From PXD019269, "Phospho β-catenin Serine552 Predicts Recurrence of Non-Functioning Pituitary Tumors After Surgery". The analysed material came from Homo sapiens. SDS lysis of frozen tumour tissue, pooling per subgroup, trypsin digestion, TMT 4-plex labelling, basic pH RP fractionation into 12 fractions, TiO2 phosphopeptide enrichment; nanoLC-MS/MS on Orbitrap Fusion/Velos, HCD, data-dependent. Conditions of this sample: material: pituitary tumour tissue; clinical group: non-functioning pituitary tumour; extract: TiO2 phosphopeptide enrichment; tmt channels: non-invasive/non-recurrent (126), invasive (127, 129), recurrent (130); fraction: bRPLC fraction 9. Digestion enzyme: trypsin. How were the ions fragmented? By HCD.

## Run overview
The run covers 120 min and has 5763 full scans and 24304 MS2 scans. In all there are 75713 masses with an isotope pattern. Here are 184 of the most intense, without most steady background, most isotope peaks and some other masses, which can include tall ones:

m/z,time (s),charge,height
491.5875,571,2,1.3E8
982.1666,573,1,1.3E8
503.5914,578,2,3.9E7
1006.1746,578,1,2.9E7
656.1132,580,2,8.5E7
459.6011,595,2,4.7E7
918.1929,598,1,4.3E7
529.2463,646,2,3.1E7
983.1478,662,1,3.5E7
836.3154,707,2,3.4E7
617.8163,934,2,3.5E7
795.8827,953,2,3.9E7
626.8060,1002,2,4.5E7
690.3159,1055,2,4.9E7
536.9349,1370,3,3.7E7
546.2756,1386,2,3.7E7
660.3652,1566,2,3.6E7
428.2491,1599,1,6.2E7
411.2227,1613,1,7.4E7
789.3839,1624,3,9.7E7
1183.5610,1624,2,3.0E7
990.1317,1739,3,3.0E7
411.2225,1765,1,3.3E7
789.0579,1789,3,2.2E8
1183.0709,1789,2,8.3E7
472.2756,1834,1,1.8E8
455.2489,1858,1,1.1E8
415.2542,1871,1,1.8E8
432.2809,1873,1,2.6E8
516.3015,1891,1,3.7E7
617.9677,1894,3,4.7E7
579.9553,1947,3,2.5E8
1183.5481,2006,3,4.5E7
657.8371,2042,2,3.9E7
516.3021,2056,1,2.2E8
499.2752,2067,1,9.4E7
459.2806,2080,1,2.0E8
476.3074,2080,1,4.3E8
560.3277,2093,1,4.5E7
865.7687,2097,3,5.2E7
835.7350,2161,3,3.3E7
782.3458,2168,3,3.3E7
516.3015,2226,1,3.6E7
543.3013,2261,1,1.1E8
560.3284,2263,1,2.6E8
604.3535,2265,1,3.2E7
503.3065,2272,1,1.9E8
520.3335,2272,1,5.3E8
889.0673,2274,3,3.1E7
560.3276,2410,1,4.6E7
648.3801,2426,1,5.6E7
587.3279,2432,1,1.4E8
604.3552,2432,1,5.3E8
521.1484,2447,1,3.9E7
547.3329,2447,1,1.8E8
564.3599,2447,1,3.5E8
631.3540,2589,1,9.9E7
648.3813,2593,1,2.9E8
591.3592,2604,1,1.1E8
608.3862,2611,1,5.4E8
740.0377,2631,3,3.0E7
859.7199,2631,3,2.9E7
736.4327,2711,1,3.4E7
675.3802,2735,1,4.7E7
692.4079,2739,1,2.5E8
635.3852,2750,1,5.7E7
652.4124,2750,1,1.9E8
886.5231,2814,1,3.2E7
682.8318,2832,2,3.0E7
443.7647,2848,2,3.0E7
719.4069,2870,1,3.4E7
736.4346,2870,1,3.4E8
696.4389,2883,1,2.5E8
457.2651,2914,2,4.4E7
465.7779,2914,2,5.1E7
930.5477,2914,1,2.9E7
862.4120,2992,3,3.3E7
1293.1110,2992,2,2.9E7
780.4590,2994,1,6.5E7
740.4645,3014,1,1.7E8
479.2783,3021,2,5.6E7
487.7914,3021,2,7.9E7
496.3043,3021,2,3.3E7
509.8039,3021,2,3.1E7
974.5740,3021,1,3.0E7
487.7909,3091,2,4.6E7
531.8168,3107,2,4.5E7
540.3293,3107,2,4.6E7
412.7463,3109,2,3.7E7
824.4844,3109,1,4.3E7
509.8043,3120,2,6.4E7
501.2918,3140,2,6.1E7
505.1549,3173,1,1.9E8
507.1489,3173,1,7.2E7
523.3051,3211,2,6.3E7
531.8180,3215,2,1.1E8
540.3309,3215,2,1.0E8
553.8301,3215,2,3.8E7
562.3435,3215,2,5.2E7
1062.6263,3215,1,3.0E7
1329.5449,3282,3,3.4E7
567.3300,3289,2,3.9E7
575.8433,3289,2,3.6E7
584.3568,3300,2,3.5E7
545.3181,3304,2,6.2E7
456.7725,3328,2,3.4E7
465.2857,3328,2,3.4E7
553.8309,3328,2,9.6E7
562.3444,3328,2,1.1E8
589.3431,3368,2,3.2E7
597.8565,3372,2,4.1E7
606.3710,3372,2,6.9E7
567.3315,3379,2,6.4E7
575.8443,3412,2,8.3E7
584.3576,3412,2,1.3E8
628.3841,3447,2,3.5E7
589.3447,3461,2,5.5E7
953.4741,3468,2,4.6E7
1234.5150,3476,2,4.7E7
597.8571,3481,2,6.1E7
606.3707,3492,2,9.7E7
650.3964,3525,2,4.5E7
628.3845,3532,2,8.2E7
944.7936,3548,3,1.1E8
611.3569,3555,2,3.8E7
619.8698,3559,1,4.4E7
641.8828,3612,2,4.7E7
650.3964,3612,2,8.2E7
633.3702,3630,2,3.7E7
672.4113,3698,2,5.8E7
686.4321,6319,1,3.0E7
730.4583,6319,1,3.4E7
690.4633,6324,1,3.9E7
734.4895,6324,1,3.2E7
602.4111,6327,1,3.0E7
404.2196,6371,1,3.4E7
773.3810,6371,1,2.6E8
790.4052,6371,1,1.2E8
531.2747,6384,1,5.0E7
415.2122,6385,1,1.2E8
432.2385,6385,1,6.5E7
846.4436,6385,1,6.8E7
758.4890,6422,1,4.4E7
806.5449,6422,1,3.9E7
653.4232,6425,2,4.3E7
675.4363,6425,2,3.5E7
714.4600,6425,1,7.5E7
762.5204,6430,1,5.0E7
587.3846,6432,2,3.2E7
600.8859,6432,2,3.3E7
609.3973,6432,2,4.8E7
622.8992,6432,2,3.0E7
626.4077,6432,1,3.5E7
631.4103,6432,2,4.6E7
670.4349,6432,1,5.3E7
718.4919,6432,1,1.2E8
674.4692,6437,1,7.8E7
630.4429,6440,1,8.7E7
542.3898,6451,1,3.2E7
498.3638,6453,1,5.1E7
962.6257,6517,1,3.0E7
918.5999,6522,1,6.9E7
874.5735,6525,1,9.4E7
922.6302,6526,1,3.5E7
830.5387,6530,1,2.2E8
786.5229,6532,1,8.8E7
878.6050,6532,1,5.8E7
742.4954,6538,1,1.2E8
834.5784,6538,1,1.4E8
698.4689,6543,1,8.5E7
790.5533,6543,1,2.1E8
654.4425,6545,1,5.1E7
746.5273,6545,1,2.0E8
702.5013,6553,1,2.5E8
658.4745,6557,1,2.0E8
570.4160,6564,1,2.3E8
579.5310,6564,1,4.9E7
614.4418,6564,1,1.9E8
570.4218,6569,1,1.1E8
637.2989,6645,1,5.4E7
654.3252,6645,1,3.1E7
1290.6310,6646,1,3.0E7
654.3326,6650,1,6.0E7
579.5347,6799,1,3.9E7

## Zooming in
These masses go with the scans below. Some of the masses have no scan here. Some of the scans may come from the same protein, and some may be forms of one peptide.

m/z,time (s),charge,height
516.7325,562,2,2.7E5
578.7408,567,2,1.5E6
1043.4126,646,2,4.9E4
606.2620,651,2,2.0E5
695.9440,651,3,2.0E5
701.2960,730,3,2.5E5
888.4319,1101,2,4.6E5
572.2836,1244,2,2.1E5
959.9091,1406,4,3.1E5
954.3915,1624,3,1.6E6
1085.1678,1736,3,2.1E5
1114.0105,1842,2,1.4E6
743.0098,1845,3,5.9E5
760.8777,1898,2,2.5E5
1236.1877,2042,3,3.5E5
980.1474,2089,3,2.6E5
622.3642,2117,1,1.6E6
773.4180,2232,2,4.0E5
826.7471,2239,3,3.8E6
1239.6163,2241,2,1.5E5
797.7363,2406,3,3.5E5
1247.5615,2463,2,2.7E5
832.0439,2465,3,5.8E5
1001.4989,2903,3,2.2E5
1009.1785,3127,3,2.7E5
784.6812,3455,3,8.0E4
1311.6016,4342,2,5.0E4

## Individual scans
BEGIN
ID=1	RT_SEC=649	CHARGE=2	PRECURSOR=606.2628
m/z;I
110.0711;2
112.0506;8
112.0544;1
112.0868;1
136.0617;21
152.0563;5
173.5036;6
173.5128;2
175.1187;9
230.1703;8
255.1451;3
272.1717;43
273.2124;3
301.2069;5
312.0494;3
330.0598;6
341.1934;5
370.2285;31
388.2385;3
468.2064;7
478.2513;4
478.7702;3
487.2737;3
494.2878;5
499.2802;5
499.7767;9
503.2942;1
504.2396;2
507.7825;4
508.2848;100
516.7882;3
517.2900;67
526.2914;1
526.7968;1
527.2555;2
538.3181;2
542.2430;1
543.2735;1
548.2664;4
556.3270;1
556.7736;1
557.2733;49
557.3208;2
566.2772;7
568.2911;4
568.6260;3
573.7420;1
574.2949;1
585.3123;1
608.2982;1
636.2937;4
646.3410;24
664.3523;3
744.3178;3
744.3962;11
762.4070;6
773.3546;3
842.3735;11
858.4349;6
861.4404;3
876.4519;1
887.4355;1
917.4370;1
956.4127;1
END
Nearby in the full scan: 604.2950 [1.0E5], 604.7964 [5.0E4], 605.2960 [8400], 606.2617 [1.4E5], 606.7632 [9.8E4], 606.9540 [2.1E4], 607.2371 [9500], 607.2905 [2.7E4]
Rank 1: [TMT6plex]-AS[Phospho]PAHS[Phospho]PR (confidence 99%)
Protein: Transducin-like enhancer protein 1 (TLE1, Q04724)
Peak assignments: y1 175.1187 | y2 272.1717 | y6 744.3178 | b1 301.2069 | b2 468.2064 | b4 636.2937 | b5 773.3546 | y2-NH3 255.1451 | y3-H3PO4 341.1934 | y4-H3PO4 478.2513 | y6-H3PO4 646.3410 | b2-H3PO4 370.2285 | b4-H3PO4 538.3181 | b6-H3PO4 842.3735 | a1 273.2124 | a4 608.2982 | precursor-H3PO4^2+ 557.2733 | immonium H 110.0711 | immonium R-NH3 112.0868 | intact tag 230.1703

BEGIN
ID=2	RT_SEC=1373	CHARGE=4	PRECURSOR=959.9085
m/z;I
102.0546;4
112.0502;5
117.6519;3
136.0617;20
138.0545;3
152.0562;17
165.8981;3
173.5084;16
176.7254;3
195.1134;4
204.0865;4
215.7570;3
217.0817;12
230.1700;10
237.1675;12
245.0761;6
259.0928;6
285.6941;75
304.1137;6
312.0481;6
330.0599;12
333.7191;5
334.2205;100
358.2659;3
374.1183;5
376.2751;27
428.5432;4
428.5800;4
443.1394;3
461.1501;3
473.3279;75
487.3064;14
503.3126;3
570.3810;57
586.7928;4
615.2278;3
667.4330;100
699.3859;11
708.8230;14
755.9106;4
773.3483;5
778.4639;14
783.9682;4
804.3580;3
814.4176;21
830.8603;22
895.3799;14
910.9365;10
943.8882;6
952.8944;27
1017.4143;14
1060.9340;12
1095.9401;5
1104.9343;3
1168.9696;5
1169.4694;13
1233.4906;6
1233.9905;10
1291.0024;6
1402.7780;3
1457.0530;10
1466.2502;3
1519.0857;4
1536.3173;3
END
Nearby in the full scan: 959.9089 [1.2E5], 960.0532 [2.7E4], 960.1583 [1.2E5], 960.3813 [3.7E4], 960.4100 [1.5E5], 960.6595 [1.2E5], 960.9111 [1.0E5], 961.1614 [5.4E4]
Rank 1: [TMT6plex]-KEPDDSRDEDEDEDESSEEDSEDEEPPPK[TMT6plex] (confidence 70%); or K[TMT6plex]EPDDSRDEDEDEDESSEEDSEDEEPPPK[TMT6plex] (confidence 30%)
Protein: Heterochromatin protein 1-binding protein 3 (HP1BP3, Q5SSJ5)
Peak assignments (best match): y1 376.2751 | y2 473.3279 | y2^2+ 237.1675 | y3 570.3810 | y3^2+ 285.6941 | y4 667.4330 | y4^2+ 334.2205 | b1 358.2659 | b2 487.3064 | b4 699.3859 | b5 814.4176 | b8^2+ 586.7928 | b10^2+ 708.8230 | b11^2+ 773.3483 | b12^2+ 830.8603 | b13^2+ 895.3799 | b14^2+ 952.8944 | b15^2+ 1017.4143 | b16^2+ 1060.9340 | b18^2+ 1168.9696 | b19^2+ 1233.4906 | b20^2+ 1291.0024 | y5-H2O 778.4639 | b14-H2O^2+ 943.8882 | b17-NH3^2+ 1095.9401 | int. PP 195.1134 | int. ES 217.0817 | int. DE 245.0761 | int. EE 259.0928 | int. ESS 304.1137 | int. EDE 374.1183 | int. EDES 461.1501 | immonium E 102.0546 | intact tag 230.1700 | b18^2+ iso1 1169.4694 | b19^2+ iso1 1233.9905

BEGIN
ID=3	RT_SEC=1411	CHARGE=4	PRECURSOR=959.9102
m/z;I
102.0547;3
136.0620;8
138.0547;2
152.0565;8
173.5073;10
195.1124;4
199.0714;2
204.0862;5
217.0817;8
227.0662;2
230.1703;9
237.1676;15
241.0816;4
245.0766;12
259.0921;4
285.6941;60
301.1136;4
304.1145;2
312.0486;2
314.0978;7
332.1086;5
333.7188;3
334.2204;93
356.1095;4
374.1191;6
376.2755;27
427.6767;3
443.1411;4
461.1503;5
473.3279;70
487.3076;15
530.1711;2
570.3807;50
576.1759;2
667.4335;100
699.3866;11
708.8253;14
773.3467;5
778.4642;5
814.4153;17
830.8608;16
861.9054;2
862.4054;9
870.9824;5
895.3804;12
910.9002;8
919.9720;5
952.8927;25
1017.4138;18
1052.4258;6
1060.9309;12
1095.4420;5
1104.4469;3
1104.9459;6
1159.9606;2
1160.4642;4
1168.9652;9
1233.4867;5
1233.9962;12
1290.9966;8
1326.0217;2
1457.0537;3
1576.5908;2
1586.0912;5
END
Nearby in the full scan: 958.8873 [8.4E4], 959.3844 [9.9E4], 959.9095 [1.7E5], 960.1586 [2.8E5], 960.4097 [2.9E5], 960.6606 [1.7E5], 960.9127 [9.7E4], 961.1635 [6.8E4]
Rank 1: K[TMT6plex]EPDDSRDEDEDEDESSEEDSEDEEPPPK[TMT6plex] (confidence 55%); or [TMT6plex]-KEPDDSRDEDEDEDESSEEDSEDEEPPPK[TMT6plex] (confidence 45%)
Protein: Heterochromatin protein 1-binding protein 3 (HP1BP3, Q5SSJ5)
Peak assignments (best match): y1 376.2755 | y2 473.3279 | y2^2+ 237.1676 | y3 570.3807 | y3^2+ 285.6941 | y4 667.4335 | y4^2+ 334.2204 | y28^3+ 1160.4642 | b2 487.3076 | b4 699.3866 | b5 814.4153 | b10^2+ 708.8253 | b11^2+ 773.3467 | b12^2+ 830.8608 | b13^2+ 895.3804 | b14^2+ 952.8927 | b15^2+ 1017.4138 | b16^2+ 1060.9309 | b17^2+ 1104.4469 | b18^2+ 1168.9652 | b19^2+ 1233.4867 | b20^2+ 1290.9966 | y5-H2O 778.4642 | b16-NH3^2+ 1052.4258 | b17-H2O^2+ 1095.4420 | b18-H2O^2+ 1159.9606 | b25-H2O^2+ 1576.5908 | int. PP 195.1124 | int. ES-H2O 199.0714 | int. ES 217.0817 | int. DE-H2O 227.0662 | int. EE-H2O 241.0816 | int. DE 245.0766 | int. EE 259.0921 | int. ESS 304.1145 | int. DES-H2O 314.0978 | int. DES 332.1086 | int. EDE-H2O 356.1095 | int. EDE 374.1191 | int. EDES 461.1503 | immonium E 102.0547 | intact tag 230.1703 | b17^2+ iso1 1104.9459 | b19^2+ iso1 1233.9962

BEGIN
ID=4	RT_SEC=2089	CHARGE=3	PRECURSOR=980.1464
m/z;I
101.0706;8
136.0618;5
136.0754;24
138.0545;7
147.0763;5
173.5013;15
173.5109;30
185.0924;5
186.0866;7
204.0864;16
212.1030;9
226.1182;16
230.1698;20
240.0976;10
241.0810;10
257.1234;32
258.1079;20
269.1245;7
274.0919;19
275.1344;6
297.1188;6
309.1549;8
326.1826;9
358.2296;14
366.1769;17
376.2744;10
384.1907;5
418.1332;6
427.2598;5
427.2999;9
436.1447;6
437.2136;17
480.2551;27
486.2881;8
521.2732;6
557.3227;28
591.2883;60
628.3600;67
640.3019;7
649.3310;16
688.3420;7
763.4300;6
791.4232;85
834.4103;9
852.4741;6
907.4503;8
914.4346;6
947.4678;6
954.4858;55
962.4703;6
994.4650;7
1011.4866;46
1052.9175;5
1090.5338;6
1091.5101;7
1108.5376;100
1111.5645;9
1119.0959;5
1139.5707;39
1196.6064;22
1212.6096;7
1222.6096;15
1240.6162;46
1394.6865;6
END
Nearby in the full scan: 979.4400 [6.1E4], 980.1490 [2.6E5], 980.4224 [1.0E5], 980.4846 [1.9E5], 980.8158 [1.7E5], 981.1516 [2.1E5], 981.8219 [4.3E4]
Rank 1: [TMT6plex]-QQAAYYGQTPGPGGPQPPPTQQGQQQ (confidence 99%)
Protein: Far upstream element-binding protein 2 (KHSRP, Q92945)
Peak assignments: y1 147.0763 | y2 275.1344 | y8 914.4346 | y9 1011.4866 | y10 1108.5376 | b1 358.2296 | b2 486.2881 | b3 557.3227 | b4 628.3600 | b5 791.4232 | b6 954.4858 | b8 1139.5707 | b9 1240.6162 | b11 1394.6865 | y2-H2O 257.1234 | y2-NH3 258.1079 | y10-H2O 1090.5338 | y10-NH3 1091.5101 | b9-H2O 1222.6096 | a5 763.4300 | int. GQ 186.0866 | int. GPG 212.1030 | int. PQ 226.1182 | int. GPGG 269.1245 | int. PGPG 309.1549 | int. PGPGG 366.1769 | int. GQTP 384.1907 | int. PGGPQ 437.2136 | int. PPPTQ 521.2732 | int. PTQQGQ 640.3019 | int. PPPTQQ 649.3310 | immonium Q 101.0706 | immonium Y 136.0754 | intact tag 230.1698

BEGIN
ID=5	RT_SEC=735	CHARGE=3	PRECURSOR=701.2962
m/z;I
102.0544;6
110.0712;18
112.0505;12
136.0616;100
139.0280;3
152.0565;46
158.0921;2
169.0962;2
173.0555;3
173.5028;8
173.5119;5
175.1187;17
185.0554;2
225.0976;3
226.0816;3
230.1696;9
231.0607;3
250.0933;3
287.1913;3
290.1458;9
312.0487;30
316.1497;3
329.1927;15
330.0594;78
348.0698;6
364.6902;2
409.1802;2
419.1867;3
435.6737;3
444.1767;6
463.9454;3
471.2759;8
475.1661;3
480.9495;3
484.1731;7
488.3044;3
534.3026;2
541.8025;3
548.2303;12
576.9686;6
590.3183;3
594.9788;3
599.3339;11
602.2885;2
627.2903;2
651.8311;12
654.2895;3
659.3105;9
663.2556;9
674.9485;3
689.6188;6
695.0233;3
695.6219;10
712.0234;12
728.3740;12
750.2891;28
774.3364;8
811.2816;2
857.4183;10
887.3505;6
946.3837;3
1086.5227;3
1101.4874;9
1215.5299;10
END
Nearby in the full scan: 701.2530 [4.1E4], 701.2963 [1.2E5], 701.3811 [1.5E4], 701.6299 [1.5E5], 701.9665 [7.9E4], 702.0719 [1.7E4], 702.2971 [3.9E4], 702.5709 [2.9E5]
Rank 1: [TMT6plex]-GPSQEEEDNHSDEEDR (confidence 99%)
Protein: Zinc finger CCCH domain-containing protein 18 (ZC3H18, Q86VM9)
Peak assignments: y1 175.1187 | y2 290.1458 | y3 419.1867 | y4 548.2303 | y5 663.2556 | y6 750.2891 | y7 887.3505 | y7^2+ 444.1767 | b1 287.1913 | b3 471.2759 | b4 599.3339 | b5 728.3740 | b6 857.4183 | b8 1101.4874 | b9 1215.5299 | y1-NH3 158.0921 | precursor-NH3^3+ 695.6219 | immonium E 102.0544 | immonium H 110.0712 | intact tag 230.1696

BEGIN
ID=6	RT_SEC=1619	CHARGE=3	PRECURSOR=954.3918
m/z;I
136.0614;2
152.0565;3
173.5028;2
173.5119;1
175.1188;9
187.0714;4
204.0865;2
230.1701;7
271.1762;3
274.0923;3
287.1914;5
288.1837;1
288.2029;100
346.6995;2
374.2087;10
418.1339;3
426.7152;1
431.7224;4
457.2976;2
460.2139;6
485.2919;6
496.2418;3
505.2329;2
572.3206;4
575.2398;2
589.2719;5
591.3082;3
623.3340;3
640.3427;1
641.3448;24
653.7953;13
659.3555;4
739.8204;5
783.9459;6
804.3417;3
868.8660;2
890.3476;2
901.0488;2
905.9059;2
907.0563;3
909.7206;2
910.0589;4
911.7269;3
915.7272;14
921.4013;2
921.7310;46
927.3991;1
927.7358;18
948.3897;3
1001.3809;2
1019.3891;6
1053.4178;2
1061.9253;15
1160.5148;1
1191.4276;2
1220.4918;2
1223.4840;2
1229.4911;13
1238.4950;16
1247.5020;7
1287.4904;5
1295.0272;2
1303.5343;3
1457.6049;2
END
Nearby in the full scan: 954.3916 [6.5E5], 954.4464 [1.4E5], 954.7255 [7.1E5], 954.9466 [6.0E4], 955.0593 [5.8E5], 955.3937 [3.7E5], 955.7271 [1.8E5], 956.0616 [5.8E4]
Rank 1: [TMT6plex]-GPTSS[Phospho]PC[Carbamidomethyl]EEEGDEGEEDRTSDLR (confidence 98%)
Protein: Zinc finger CCCH domain-containing protein 18 (ZC3H18, Q86VM9)
Peak assignments: y1 175.1188 | y2 288.2029 | y5 591.3082 | y6^2+ 374.2087 | y7^2+ 431.7224 | y8^2+ 496.2418 | y10^2+ 589.2719 | y11^2+ 653.7953 | y13^2+ 739.8204 | y14^2+ 804.3417 | y15^2+ 868.8660 | y18^2+ 1061.9253 | b1 287.1914 | b3 485.2919 | b4 572.3206 | b21^2+ 1287.4904 | y2-NH3 271.1762 | y10-NH3 1160.5148 | y18-NH3^2+ 1053.4178 | b5-H3PO4 641.3448 | b12-H3PO4 1457.6049 | b21-H3PO4^2+ 1238.4950 | b22-H3PO4^2+ 1295.0272 | a3 457.2976 | precursor-H3PO4^3+ 921.7310 | precursor-H2O^3+ 948.3897 | int. EG 187.0714 | int. DRTS 460.2139 | intact tag 230.1701

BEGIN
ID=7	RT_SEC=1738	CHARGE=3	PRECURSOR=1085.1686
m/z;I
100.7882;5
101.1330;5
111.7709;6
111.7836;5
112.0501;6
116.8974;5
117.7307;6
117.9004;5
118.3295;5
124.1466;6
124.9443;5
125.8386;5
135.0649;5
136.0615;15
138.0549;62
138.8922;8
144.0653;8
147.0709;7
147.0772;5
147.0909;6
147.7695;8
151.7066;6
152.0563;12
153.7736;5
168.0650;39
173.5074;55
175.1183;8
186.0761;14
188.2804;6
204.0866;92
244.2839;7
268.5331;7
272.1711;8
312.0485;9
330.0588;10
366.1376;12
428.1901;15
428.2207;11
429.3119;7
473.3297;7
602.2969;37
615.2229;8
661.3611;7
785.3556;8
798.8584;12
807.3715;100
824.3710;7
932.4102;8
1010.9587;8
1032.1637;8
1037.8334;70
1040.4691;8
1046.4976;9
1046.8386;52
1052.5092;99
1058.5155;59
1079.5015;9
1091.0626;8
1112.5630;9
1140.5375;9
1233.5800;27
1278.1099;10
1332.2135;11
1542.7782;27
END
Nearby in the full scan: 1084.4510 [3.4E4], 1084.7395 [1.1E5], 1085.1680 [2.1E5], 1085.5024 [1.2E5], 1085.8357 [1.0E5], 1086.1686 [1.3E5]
Rank 1: [TMT6plex]-EQDNSES[Phospho]PNGRTSPLVSQNNEQGSTLR (confidence 40%); or [TMT6plex]-EQDNSESPNGRTS[Phospho]PLVSQNNEQGSTLR (confidence 15%)
Protein: Probable JmjC domain-containing histone demethylation protein 2C (JMJD1C, Q15652), if the peptide is right
Peak assignments (best match): y1 175.1183 | y6 661.3611 | y11 1233.5800 | y14 1542.7782 | b3 602.2969 | b6 932.4102 | b16^2+ 1010.9587 | y21-H3PO4^2+ 1112.5630 | b5-H2O 785.3556 | b13-H3PO4^2+ 807.3715 | precursor-H3PO4^3+ 1052.5092

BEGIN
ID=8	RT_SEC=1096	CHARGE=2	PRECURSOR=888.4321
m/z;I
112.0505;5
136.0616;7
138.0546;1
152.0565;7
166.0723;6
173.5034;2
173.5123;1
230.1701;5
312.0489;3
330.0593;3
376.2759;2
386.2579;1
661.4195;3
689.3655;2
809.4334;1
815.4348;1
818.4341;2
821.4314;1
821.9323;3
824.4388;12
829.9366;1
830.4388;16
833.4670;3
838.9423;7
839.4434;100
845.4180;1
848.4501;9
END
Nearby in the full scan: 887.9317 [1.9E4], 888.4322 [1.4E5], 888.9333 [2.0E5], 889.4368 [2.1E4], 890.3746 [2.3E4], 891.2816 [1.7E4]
Rank 1: [TMT6plex]-GVSSES[Phospho]SGDREK[TMT6plex] (confidence 45%); or [TMT6plex]-GVSSESS[Phospho]GDREK[TMT6plex] (confidence 40%)
Protein: Splicing factor 3B subunit 2 (SF3B2, Q13435)
Peak assignments (best match): y1 376.2759 | y3 661.4195 | y5 833.4670 | b2 386.2579 | b5 689.3655 | b7-H3PO4 845.4180 | precursor-H3PO4^2+ 839.4434 | intact tag 230.1701

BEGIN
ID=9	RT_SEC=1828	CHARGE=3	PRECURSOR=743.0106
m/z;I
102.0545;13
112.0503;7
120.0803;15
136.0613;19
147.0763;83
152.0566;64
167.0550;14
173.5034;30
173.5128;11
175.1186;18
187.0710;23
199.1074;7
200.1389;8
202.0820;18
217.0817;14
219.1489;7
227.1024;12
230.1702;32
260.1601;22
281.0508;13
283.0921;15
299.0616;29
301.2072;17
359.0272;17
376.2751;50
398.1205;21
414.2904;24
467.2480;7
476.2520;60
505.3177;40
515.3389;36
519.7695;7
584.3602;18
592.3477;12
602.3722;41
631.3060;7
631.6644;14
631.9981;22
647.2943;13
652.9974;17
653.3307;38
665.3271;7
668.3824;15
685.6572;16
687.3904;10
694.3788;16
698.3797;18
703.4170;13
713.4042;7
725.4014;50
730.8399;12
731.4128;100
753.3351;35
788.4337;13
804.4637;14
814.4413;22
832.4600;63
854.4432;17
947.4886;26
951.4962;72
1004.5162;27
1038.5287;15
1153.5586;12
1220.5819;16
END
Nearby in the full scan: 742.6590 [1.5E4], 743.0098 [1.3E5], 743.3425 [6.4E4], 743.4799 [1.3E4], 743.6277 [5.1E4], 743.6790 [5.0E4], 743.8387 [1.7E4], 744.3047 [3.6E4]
Rank 1: [TMT6plex]-ALTSETN[Deamidated]GTDSNGSNSSNIQ (confidence 99%)
Protein: Protein phosphatase 3 catalytic subunit alpha (PPP3CA, Q08209)
Peak assignments: y1 147.0763 | y2 260.1601 | b1 301.2072 | b2 414.2904 | b3 515.3389 | b4 602.3722 | b5 731.4128 | b6 832.4600 | b7 947.4886 | b8 1004.5162 | b10 1220.5819 | b4-H2O 584.3602 | b5-H2O 713.4042 | a5 703.4170 | a6 804.4637 | immonium E 102.0545 | intact tag 230.1702

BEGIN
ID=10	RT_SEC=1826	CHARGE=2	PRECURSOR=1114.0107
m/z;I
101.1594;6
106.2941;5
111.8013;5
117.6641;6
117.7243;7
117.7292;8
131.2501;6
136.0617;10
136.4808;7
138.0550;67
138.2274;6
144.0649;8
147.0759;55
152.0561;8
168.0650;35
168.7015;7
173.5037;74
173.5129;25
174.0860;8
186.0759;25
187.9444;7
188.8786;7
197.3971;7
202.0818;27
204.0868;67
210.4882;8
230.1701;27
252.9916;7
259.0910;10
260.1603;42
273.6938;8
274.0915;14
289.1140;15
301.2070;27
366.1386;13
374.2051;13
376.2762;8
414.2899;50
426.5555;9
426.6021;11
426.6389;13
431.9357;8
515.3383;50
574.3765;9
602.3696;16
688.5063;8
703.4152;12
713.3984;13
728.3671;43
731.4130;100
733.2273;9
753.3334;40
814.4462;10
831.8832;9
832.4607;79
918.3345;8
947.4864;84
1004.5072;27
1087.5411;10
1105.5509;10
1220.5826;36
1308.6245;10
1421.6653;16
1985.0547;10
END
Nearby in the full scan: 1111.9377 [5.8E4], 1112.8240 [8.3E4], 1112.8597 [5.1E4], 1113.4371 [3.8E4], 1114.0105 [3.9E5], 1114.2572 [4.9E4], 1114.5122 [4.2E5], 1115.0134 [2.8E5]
Same neutral mass as scan 9, in a different charge state and at about the same time. Shared peaks include that scan's b4, b5, b6, b7, b8, b10, y1 and y2.
Rank 1: [TMT6plex]-ALTSETN[Deamidated]GTDSNGSNSSNIQ (confidence 99%)
Protein: Protein phosphatase 3 catalytic subunit alpha (PPP3CA, Q08209)
Peak assignments: y1 147.0759 | y2 260.1603 | y3 374.2051 | b1 301.2070 | b2 414.2899 | b3 515.3383 | b4 602.3696 | b5 731.4130 | b6 832.4607 | b7 947.4864 | b8 1004.5072 | b9 1105.5509 | b10 1220.5826 | b12 1421.6653 | b5-H2O 713.3984 | b6-H2O 814.4462 | b9-H2O 1087.5411 | a4 574.3765 | a5 703.4152 | int. SN-CO 174.0860 | int. SN 202.0818 | int. SNS 289.1140 | intact tag 230.1701

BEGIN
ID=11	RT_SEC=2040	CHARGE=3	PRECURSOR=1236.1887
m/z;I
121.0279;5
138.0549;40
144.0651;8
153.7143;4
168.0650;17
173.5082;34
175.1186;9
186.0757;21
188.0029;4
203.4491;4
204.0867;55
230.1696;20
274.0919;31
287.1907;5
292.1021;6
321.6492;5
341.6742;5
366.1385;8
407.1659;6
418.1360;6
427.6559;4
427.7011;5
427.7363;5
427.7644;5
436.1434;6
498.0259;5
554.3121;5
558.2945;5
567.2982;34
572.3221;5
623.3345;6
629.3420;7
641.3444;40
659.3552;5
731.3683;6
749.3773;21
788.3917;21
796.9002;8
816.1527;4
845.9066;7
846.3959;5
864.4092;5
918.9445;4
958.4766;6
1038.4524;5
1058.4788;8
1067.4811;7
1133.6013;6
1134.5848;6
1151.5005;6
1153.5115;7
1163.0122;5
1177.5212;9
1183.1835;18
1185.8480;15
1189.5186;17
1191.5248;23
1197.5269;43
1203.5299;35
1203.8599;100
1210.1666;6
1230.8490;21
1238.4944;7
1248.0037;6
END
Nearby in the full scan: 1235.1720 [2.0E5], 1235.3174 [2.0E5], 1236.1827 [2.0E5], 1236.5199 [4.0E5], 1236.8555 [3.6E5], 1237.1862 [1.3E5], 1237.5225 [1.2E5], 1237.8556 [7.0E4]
Compared with scan 6, this peptide measures about 845.39 Da heavier. The peaks in common include that scan's b1, b4 and y1. Moved by the same mass, divided by the ion's charge: that scan's y6^2+ to 796.9002 (y14^2+ here), y8^2+ to 918.9445 (y16^2+ here).
Rank 1: [TMT6plex]-GPTSS[Phospho]PC[Carbamidomethyl]EEEGDEGEEDRTSDLRDEASSVTR (confidence 85%)
Protein: Zinc finger CCCH domain-containing protein 18 (ZC3H18, Q86VM9)
Peak assignments: y1 175.1186 | y7 749.3773 | y8 864.4092 | y10^2+ 567.2982 | y14^2+ 796.9002 | y16^2+ 918.9445 | b1 287.1907 | b4 572.3221 | y7-H2O 731.3683 | y8-H2O 846.3959 | y10-H2O^2+ 558.2945 | y14-NH3^2+ 788.3917 | y15-NH3^2+ 845.9066 | y19-H2O^2+ 1067.4811 | y21-H2O^2+ 1153.5115 | b4-H2O 554.3121 | b5-H3PO4 641.3444 | b21-H3PO4^2+ 1238.4944 | precursor-H3PO4^3+ 1203.5299 | intact tag 230.1696 | precursor-H3PO4^3+ iso1 1203.8599

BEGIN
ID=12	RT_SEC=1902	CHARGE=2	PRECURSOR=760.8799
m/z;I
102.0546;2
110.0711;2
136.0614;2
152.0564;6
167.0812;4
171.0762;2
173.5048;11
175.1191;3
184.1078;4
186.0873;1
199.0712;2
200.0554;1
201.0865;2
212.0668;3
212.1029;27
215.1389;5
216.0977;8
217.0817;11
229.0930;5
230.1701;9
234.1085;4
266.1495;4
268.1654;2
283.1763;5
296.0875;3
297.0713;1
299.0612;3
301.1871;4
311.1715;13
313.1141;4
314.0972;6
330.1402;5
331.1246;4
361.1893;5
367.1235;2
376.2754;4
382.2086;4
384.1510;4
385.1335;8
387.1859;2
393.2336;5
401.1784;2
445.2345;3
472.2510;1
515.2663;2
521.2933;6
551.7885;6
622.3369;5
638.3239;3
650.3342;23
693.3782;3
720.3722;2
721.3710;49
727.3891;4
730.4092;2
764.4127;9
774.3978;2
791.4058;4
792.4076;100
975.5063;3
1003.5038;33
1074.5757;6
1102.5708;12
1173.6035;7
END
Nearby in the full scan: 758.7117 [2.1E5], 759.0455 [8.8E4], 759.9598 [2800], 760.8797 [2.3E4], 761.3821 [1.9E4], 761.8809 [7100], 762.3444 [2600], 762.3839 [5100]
Rank 1: [TMT6plex]-YQEAAPNVANNT (confidence 99%)
Protein: Catenin delta-1 (CTNND1, O60716)
Peak assignments: y2 234.1085 | b1 393.2336 | b2 521.2933 | b3 650.3342 | b4 721.3710 | b5 792.4076 | b7 1003.5038 | b8 1102.5708 | b9 1173.6035 | y1-H2O 102.0546 | y2-H2O 216.0977 | y2-NH3 217.0817 | y3-H2O 330.1402 | y3-NH3 331.1246 | y4-H2O 401.1784 | b5-H2O 774.3978 | a3 622.3369 | a4 693.3782 | a5 764.4127 | a7 975.5063 | a8 1074.5757 | int. PN-CO 184.1078 | int. AN 186.0873 | int. EA 201.0865 | int. PN 212.1029 | int. NN 229.0930 | int. PNV 311.1715 | int. APNV 382.2086 | intact tag 230.1701

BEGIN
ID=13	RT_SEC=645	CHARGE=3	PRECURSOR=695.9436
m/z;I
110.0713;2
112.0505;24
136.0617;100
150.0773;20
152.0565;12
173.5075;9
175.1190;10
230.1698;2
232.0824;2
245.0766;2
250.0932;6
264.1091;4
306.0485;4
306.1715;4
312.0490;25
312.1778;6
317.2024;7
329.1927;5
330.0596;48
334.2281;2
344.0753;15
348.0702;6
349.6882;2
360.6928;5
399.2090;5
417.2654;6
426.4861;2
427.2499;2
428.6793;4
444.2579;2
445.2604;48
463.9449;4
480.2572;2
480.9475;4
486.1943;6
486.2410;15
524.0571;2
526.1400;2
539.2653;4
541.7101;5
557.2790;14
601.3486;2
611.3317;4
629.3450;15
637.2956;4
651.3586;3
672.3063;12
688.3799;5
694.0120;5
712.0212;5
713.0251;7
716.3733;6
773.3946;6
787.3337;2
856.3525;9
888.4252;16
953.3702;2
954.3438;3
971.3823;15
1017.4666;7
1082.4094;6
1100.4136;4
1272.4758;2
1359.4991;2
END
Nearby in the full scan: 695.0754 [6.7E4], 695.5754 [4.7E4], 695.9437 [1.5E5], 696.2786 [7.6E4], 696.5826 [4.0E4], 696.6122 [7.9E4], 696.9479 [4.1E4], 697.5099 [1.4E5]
Rank 1: [TMT6plex]-SQPSSGDEDS[Phospho]DDASSHR (confidence 99%)
Protein: G patch domain-containing protein 8 (GPATCH8, Q9UKJ3)
Peak assignments: y1 175.1190 | y2 312.1778 | y3 399.2090 | y4 486.2410 | y5 557.2790 | y6 672.3063 | y7 787.3337 | b1 317.2024 | b2 445.2604 | b4 629.3450 | b5 716.3733 | b6 773.3946 | b7 888.4252 | b8 1017.4666 | y5-H2O 539.2653 | y8-H3PO4 856.3525 | y8-H3PO4^2+ 428.6793 | y9-H3PO4 971.3823 | y9-H3PO4^2+ 486.1943 | y10-H3PO4 1100.4136 | y12-H3PO4 1272.4758 | y13-H3PO4 1359.4991 | b2-H2O 427.2499 | b4-H2O 611.3317 | a2 417.2654 | a4 601.3486 | a5 688.3799 | immonium H 110.0713 | intact tag 230.1698

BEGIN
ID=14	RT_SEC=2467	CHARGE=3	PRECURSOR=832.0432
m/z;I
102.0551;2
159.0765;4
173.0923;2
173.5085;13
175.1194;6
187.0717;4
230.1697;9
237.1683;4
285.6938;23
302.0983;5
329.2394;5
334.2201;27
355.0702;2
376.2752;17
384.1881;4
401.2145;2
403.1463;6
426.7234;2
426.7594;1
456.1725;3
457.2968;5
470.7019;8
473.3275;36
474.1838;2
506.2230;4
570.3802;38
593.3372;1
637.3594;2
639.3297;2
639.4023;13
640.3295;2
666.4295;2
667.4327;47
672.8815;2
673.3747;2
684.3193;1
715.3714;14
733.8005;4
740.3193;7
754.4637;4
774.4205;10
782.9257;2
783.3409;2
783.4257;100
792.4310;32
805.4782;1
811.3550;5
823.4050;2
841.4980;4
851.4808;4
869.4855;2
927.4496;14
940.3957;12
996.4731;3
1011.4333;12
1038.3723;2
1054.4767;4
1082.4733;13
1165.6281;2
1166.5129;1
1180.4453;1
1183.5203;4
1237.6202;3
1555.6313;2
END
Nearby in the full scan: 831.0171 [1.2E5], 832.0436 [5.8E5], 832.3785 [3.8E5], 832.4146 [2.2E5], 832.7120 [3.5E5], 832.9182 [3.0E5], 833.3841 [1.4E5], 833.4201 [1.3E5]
Rank 1: [Acetyl]-S[Phospho]DEREVAEAATGEDASSPPPK[TMT6plex] (confidence 99%)
Protein: Synaptic vesicle membrane protein VAT-1 homolog (VAT1, Q99536)
Peak assignments: y1 376.2752 | y2 473.3275 | y2^2+ 237.1683 | y3 570.3802 | y3^2+ 285.6938 | y4 667.4327 | y4^2+ 334.2201 | y5 754.4637 | y6 841.4980 | b8 1038.3723 | b10 1180.4453 | b6-H3PO4 740.3193 | b7-H3PO4 811.3550 | b8-H3PO4 940.3957 | b8-H3PO4^2+ 470.7019 | b9-H3PO4 1011.4333 | b9-H3PO4^2+ 506.2230 | b10-H3PO4 1082.4733 | b11-H3PO4 1183.5203 | int. TG 159.0765 | int. AT 173.0923 | int. GE 187.0717 | int. GED 302.0983 | int. TGED 403.1463 | immonium E 102.0551 | intact tag 230.1697

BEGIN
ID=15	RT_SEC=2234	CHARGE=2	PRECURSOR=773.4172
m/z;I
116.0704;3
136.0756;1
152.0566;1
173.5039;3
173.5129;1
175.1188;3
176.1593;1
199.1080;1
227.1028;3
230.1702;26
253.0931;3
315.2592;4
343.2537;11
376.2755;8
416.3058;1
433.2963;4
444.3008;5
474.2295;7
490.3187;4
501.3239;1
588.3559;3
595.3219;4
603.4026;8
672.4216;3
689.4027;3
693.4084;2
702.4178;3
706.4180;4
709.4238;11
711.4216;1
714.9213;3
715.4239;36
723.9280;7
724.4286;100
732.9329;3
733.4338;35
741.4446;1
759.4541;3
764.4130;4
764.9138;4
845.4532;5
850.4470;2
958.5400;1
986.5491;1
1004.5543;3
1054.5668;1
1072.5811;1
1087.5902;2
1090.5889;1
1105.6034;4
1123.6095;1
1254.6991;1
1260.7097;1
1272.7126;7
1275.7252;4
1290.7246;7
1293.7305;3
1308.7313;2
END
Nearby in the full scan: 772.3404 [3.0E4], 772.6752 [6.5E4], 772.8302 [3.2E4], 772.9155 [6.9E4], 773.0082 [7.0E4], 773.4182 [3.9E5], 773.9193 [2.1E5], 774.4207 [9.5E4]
Rank 1: [TMT6plex]-LTGSTSS[Phospho]LNK[TMT6plex] (confidence 85%); or [TMT6plex]-LTGSTS[Phospho]SLNK[TMT6plex] (confidence 15%)
Protein: Exocyst complex component 1 (EXOC1, Q9NV70)
Peak assignments (best match): y1 376.2755 | y2 490.3187 | y3 603.4026 | b1 343.2537 | b2 444.3008 | b3 501.3239 | b4 588.3559 | b5 689.4027 | y4-H3PO4 672.4216 | y5-H3PO4 759.4541 | y8-H3PO4 1004.5543 | y9-H3PO4 1105.6034 | b7-H3PO4 845.4532 | b8-H3PO4 958.5400 | b9-H3PO4 1072.5811 | a1 315.2592 | a2 416.3058 | precursor-H3PO4^2+ 724.4286 | precursor-H2O^2+ 764.4130 | intact tag 230.1702 | precursor-H2O^2+ iso1 764.9138

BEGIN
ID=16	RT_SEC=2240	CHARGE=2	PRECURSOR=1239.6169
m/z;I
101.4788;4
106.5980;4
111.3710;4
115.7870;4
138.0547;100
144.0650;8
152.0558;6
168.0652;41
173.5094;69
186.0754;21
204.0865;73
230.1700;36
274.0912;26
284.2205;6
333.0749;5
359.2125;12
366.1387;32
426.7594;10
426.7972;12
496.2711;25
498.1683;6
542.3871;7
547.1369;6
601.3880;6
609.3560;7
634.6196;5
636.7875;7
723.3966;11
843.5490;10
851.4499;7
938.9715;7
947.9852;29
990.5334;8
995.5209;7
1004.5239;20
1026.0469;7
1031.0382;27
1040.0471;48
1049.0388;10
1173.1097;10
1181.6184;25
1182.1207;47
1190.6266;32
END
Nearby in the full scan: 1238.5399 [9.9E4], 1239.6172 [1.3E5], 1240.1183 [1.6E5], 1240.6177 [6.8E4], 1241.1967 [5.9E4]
Rank 1: [TMT6plex]-EHLNQGSS[Phospho]QETDK[TMT6plex]LAPVS (confidence 45%); or [TMT6plex]-EHLNQGSSQET[Phospho]DK[TMT6plex]LAPVS (confidence 25%); or [TMT6plex]-EHLNQGS[Phospho]SQETDK[TMT6plex]LAPVS (confidence 25%)
Protein: Secretogranin-2 (SCG2, P13521)
Peak assignments (best match): y6 843.5490 | b1 359.2125 | b2 496.2711 | b3 609.3560 | b4 723.3966 | b5 851.4499 | b9-H2O^2+ 636.7875 | b13-H3PO4^2+ 947.9852 | b14-H3PO4^2+ 1004.5239 | b15-H3PO4^2+ 1040.0471 | precursor-H3PO4^2+ 1190.6266 | int. K[TMT6plex]LA 542.3871 | intact tag 230.1700

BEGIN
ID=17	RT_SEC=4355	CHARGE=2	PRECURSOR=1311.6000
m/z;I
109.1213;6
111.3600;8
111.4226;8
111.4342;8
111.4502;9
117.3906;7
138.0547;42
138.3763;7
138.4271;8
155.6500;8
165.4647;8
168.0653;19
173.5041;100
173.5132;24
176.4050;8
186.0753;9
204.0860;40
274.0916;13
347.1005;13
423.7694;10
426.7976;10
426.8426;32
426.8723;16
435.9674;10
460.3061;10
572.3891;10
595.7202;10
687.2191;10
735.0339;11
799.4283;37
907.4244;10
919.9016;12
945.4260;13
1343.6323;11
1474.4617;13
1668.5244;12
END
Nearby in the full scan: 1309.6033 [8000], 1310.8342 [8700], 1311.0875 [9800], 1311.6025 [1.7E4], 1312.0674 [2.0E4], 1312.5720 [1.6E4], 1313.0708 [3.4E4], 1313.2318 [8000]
Rank 1: no peptide assigned

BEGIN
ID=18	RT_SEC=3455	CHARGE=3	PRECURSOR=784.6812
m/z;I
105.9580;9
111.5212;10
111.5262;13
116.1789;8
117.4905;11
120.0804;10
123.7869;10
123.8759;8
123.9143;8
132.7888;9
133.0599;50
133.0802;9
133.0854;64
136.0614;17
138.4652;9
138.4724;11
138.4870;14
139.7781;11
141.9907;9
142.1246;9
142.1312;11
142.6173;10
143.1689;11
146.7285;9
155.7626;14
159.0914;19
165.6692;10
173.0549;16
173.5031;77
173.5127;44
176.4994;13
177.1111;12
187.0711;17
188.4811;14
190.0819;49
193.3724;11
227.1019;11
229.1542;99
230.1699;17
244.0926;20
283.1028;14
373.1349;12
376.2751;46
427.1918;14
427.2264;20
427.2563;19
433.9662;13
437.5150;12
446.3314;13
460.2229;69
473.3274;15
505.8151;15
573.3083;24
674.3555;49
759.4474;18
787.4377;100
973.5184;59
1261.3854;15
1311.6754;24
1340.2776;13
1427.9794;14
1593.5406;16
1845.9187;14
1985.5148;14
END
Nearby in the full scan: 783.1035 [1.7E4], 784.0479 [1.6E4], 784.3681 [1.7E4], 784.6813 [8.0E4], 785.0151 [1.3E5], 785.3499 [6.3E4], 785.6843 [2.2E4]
Rank 1: [TMT6plex]-DN[Deamidated]LTLWTSDQQDEEAGEGN (confidence 90%)
Protein: 14-3-3 protein eta (YWHAH, Q04917)
Peak assignments: y1 133.0599 | y2 190.0819 | b2 460.2229 | b3 573.3083 | b4 674.3555 | b5 787.4377 | b6 973.5184 | y2-NH3 173.0549 | a5 759.4474 | int. GEG 244.0926 | int. QDE 373.1349 | immonium W 159.0914 | intact tag 230.1699

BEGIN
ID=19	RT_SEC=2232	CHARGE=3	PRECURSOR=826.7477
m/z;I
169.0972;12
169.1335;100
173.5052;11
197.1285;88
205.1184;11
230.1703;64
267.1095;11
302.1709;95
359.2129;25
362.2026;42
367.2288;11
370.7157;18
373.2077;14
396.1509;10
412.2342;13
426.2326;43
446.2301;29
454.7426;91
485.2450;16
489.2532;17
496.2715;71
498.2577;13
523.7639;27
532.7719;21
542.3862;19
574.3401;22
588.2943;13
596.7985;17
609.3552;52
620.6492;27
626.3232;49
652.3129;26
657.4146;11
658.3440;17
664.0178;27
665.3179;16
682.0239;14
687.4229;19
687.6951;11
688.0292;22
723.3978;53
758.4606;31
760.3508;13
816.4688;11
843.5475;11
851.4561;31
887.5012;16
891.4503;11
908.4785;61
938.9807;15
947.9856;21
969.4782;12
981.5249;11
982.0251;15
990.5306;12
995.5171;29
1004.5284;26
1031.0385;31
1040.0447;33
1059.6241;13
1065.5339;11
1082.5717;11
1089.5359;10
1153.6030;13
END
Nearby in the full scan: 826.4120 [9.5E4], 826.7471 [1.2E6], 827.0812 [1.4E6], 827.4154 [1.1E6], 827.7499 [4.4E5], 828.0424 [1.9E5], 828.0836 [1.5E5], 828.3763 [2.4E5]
Rank 1: [TMT6plex]-EHLNQGSS[Phospho]QETDK[TMT6plex]LAPVS (confidence 90%); or [TMT6plex]-EHLNQGS[Phospho]SQETDK[TMT6plex]LAPVS (confidence 5%)
Protein: Secretogranin-2 (SCG2, P13521)
Peak assignments (best match): y2 205.1184 | y3 302.1709 | y4 373.2077 | y6 843.5475 | y8 1059.6241 | b1 359.2129 | b2 496.2715 | b3 609.3552 | b4 723.3978 | b4^2+ 362.2026 | b5 851.4561 | b5^2+ 426.2326 | b6 908.4785 | b6^2+ 454.7426 | b7 995.5171 | b7^2+ 498.2577 | b6-NH3 891.4503 | b6-NH3^2+ 446.2301 | b7-H2O^2+ 489.2532 | b8-H3PO4^2+ 532.7719 | b9-H3PO4^2+ 596.7985 | b13-H3PO4^2+ 947.9856 | b14-H3PO4^2+ 1004.5284 | b15-H3PO4^2+ 1040.0447 | int. AP 169.0972 | int. PV-CO 169.1335 | int. PV 197.1285 | int. K[TMT6plex]LA 542.3862 | int. TDK[TMT6plex] 574.3401 | int. DK[TMT6plex]LA 657.4146 | int. TDK[TMT6plex]L 687.4229 | intact tag 230.1703

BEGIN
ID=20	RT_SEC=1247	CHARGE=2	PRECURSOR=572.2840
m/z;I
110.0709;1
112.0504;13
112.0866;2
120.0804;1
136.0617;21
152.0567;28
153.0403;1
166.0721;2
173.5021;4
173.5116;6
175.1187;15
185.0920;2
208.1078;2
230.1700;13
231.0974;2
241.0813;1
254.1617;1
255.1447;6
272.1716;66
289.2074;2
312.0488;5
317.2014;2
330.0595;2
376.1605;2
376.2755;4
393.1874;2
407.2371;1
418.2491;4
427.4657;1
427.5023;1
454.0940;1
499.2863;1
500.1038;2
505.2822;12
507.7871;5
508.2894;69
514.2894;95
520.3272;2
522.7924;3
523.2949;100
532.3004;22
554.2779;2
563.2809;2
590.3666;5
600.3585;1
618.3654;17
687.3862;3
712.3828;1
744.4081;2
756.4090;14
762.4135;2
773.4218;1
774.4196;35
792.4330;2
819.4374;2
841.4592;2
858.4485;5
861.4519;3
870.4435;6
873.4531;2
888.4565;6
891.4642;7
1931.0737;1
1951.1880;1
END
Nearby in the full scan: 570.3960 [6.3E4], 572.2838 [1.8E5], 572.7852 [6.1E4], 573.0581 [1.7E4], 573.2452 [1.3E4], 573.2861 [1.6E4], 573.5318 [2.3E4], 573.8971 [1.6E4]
Rank 1: [TMT6plex]-STSLSS[Phospho]PR (confidence 95%)
Protein: E3 ubiquitin-protein ligase Topors (TOPORS, Q9NS56)
Peak assignments: y1 175.1187 | y2 272.1716 | b1 317.2014 | b2 418.2491 | b3 505.2822 | b4 618.3654 | y2-H2O 254.1617 | y2-NH3 255.1447 | b4-H2O 600.3585 | b5-H2O 687.3862 | b6-H3PO4 774.4196 | a1 289.2074 | a4 590.3666 | precursor-H3PO4^2+ 523.2949 | precursor-H2O^2+ 563.2809 | immonium R-NH3 112.0866 | intact tag 230.1700

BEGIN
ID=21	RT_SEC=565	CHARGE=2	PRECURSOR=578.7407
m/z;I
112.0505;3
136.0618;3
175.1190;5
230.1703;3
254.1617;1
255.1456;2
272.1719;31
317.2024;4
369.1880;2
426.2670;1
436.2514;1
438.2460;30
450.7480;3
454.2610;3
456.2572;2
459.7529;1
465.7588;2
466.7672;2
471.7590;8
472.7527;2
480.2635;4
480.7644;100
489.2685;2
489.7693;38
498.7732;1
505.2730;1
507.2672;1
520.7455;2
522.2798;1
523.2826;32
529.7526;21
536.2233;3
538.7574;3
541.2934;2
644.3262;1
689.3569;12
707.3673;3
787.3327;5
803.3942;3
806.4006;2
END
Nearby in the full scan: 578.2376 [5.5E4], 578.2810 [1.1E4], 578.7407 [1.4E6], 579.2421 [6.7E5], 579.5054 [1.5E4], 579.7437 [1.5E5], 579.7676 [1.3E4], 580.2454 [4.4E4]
Rank 1: [TMT6plex]-SHS[Phospho]PS[Phospho]PR (confidence 99%)
Protein: Zinc finger protein 638 (ZNF638, Q14966)
Peak assignments: y1 175.1190 | y2 272.1719 | y4 536.2233 | b1 317.2024 | b2 454.2610 | y2-H2O 254.1617 | y2-NH3 255.1456 | y4-H3PO4 438.2460 | b2-H2O 436.2514 | b3-H3PO4 523.2826 | b5-H3PO4 787.3327 | a2 426.2670 | precursor-H3PO4^2+ 529.7526 | intact tag 230.1703

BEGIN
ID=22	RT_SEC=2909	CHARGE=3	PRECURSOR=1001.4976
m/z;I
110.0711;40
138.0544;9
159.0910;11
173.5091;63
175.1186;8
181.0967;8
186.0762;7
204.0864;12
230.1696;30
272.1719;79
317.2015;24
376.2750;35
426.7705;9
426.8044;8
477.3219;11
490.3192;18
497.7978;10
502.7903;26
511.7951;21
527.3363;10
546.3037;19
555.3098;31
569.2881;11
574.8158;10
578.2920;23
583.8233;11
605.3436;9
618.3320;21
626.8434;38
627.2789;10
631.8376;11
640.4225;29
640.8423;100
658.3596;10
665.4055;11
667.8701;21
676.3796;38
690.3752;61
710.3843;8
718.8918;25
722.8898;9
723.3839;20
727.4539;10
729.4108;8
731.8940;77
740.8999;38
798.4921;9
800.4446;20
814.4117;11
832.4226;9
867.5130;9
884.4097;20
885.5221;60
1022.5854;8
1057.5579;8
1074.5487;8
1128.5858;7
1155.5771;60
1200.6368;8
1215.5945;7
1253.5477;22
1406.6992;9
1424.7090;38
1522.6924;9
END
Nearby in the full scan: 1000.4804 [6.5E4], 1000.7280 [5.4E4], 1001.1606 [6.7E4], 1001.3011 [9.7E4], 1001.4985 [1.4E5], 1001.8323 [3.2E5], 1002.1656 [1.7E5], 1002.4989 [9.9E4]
Rank 1: [TMT6plex]-SPLLSASHSGNVTPTAPPYLQESS[Phospho]PR (confidence 80%); or [TMT6plex]-SPLLSASHSGNVTPTAPPYLQES[Phospho]SPR (confidence 15%)
Protein: Type 2 phosphatidylinositol 4,5-bisphosphate 4-phosphatase (PIP4P2, Q8N4L2)
Peak assignments (best match): y1 175.1186 | y2 272.1719 | y10 1253.5477 | y10^2+ 627.2789 | y13 1522.6924 | b1 317.2015 | b3 527.3363 | b4 640.4225 | b5 727.4539 | b6 798.4921 | b7 885.5221 | b8 1022.5854 | b8^2+ 511.7951 | b9^2+ 555.3098 | b10^2+ 583.8233 | b11^2+ 640.8423 | b12^2+ 690.3752 | b13^2+ 740.8999 | y10-H3PO4 1155.5771 | y10-H3PO4^2+ 578.2920 | y13-H3PO4 1424.7090 | b7-H2O 867.5130 | b8-H2O^2+ 502.7903 | b9-H2O^2+ 546.3037 | b10-H2O^2+ 574.8158 | b11-H2O^2+ 631.8376 | b13-H2O^2+ 731.8940 | immonium H 110.0711 | intact tag 230.1696

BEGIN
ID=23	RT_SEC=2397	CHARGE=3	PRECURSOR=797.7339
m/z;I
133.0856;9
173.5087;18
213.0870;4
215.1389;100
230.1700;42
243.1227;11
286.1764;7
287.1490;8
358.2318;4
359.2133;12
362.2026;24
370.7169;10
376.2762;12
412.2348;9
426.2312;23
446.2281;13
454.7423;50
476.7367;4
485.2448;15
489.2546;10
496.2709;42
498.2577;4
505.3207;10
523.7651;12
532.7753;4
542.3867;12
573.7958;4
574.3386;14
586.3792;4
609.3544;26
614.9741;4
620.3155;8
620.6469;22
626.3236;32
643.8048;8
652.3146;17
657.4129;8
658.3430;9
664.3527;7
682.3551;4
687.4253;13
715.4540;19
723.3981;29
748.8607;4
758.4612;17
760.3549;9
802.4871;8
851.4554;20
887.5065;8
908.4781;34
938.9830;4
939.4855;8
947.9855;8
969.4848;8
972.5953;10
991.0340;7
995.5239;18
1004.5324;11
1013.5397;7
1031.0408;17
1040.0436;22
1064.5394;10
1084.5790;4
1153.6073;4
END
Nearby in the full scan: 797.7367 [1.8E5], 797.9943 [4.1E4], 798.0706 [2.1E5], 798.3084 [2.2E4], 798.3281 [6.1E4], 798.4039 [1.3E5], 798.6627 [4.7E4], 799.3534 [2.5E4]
Compared with scan 19, the neutral mass is about 87.04 Da lighter. The peaks in common include scan 19's b3, b4, b4^2+, b5, b5^2+, b6, b6^2+ and b7^2+. Shifted by that mass: scan 19's y8 to 972.5953 (y7 here).
Rank 1: [TMT6plex]-EHLNQGSS[Phospho]QETDK[TMT6plex]LAPV (confidence 75%); or [TMT6plex]-EHLNQGS[Phospho]SQETDK[TMT6plex]LAPV (confidence 20%)
Protein: Secretogranin-2 (SCG2, P13521)
Peak assignments (best match): y2 215.1389 | y3 286.1764 | y7 972.5953 | b1 359.2133 | b2 496.2709 | b3 609.3544 | b4 723.3981 | b4^2+ 362.2026 | b5 851.4554 | b5^2+ 426.2312 | b6 908.4781 | b6^2+ 454.7423 | b7^2+ 498.2577 | b6-NH3^2+ 446.2281 | b7-H2O^2+ 489.2546 | b8-H3PO4 1064.5394 | b13-H3PO4^2+ 947.9855 | b14-H3PO4^2+ 1004.5324 | b15-H3PO4^2+ 1040.0436 | int. K[TMT6plex]LA 542.3867 | int. TDK[TMT6plex] 574.3386 | int. DK[TMT6plex]L 586.3792 | int. DK[TMT6plex]LA 657.4129 | int. TDK[TMT6plex]L 687.4253 | intact tag 230.1700

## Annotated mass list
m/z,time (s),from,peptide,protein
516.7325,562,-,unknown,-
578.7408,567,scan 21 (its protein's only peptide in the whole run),[TMT6plex]-SHS[Phospho]PS[Phospho]PR,ZNF638 (rests on one peptide)
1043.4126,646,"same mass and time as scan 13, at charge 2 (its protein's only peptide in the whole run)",[TMT6plex]-SQPSSGDEDS[Phospho]DDASSHR,GPATCH8 (rests on one peptide)
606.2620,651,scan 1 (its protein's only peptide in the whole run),[TMT6plex]-AS[Phospho]PAHS[Phospho]PR,TLE1 (rests on one peptide)
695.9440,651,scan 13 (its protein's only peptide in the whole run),[TMT6plex]-SQPSSGDEDS[Phospho]DDASSHR,GPATCH8 (rests on one peptide)
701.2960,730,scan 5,[TMT6plex]-GPSQEEEDNHSDEEDR,ZC3H18
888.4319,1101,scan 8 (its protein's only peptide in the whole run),[TMT6plex]-GVSSES[Phospho]SGDREK[TMT6plex] (site uncertain),SF3B2 (rests on one peptide)
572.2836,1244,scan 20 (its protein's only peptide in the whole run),[TMT6plex]-STSLSS[Phospho]PR,TOPORS (rests on one peptide)
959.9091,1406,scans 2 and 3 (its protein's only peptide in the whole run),[TMT6plex]-KEPDDSRDEDEDEDESSEEDSEDEEPPPK[TMT6plex] (site uncertain),HP1BP3 (rests on one peptide)
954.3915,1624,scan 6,[TMT6plex]-GPTSS[Phospho]PC[Carbamidomethyl]EEEGDEGEEDRTSDLR,ZC3H18
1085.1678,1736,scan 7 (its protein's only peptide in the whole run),[TMT6plex]-EQDNSES[Phospho]PNGRTSPLVSQNNEQGSTLR (only a guess),"JMJD1C, if the peptide is right (rests on one peptide)"
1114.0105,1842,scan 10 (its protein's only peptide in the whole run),[TMT6plex]-ALTSETN[Deamidated]GTDSNGSNSSNIQ,PPP3CA (rests on one peptide)
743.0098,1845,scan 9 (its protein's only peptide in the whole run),[TMT6plex]-ALTSETN[Deamidated]GTDSNGSNSSNIQ,PPP3CA (rests on one peptide)
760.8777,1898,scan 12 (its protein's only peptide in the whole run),[TMT6plex]-YQEAAPNVANNT,CTNND1 (rests on one peptide)
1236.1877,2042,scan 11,[TMT6plex]-GPTSS[Phospho]PC[Carbamidomethyl]EEEGDEGEEDRTSDLRDEASSVTR,ZC3H18
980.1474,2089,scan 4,[TMT6plex]-QQAAYYGQTPGPGGPQPPPTQQGQQQ,KHSRP
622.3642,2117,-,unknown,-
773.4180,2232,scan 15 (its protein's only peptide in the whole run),[TMT6plex]-LTGSTSS[Phospho]LNK[TMT6plex] (site uncertain),EXOC1 (rests on one peptide)
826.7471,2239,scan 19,[TMT6plex]-EHLNQGSS[Phospho]QETDK[TMT6plex]LAPVS (site uncertain),SCG2
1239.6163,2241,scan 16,[TMT6plex]-EHLNQGSS[Phospho]QETDK[TMT6plex]LAPVS (site uncertain),SCG2
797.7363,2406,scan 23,[TMT6plex]-EHLNQGSS[Phospho]QETDK[TMT6plex]LAPV (site uncertain),SCG2
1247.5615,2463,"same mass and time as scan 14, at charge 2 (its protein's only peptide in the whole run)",[Acetyl]-S[Phospho]DEREVAEAATGEDASSPPPK[TMT6plex],VAT1 (rests on one peptide)
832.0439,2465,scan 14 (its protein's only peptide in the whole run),[Acetyl]-S[Phospho]DEREVAEAATGEDASSPPPK[TMT6plex],VAT1 (rests on one peptide)
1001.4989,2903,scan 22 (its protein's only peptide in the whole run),[TMT6plex]-SPLLSASHSGNVTPTAPPYLQESS[Phospho]PR (site uncertain),PIP4P2 (rests on one peptide)
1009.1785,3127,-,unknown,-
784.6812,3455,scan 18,[TMT6plex]-DN[Deamidated]LTLWTSDQQDEEAGEGN,YWHAH
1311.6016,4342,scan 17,unknown,-

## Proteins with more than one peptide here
- Scans 5, 6 and 11: 3 peptides of Zinc finger CCCH domain-containing protein 18 (ZC3H18, Q86VM9). These scans cover residues 57-72 and 91-121 of its 953 residues.
- Scans 16, 19 and 23: 2 peptides of Secretogranin-2 (SCG2, P13521). These scans cover residues 549-566 of its 617 residues.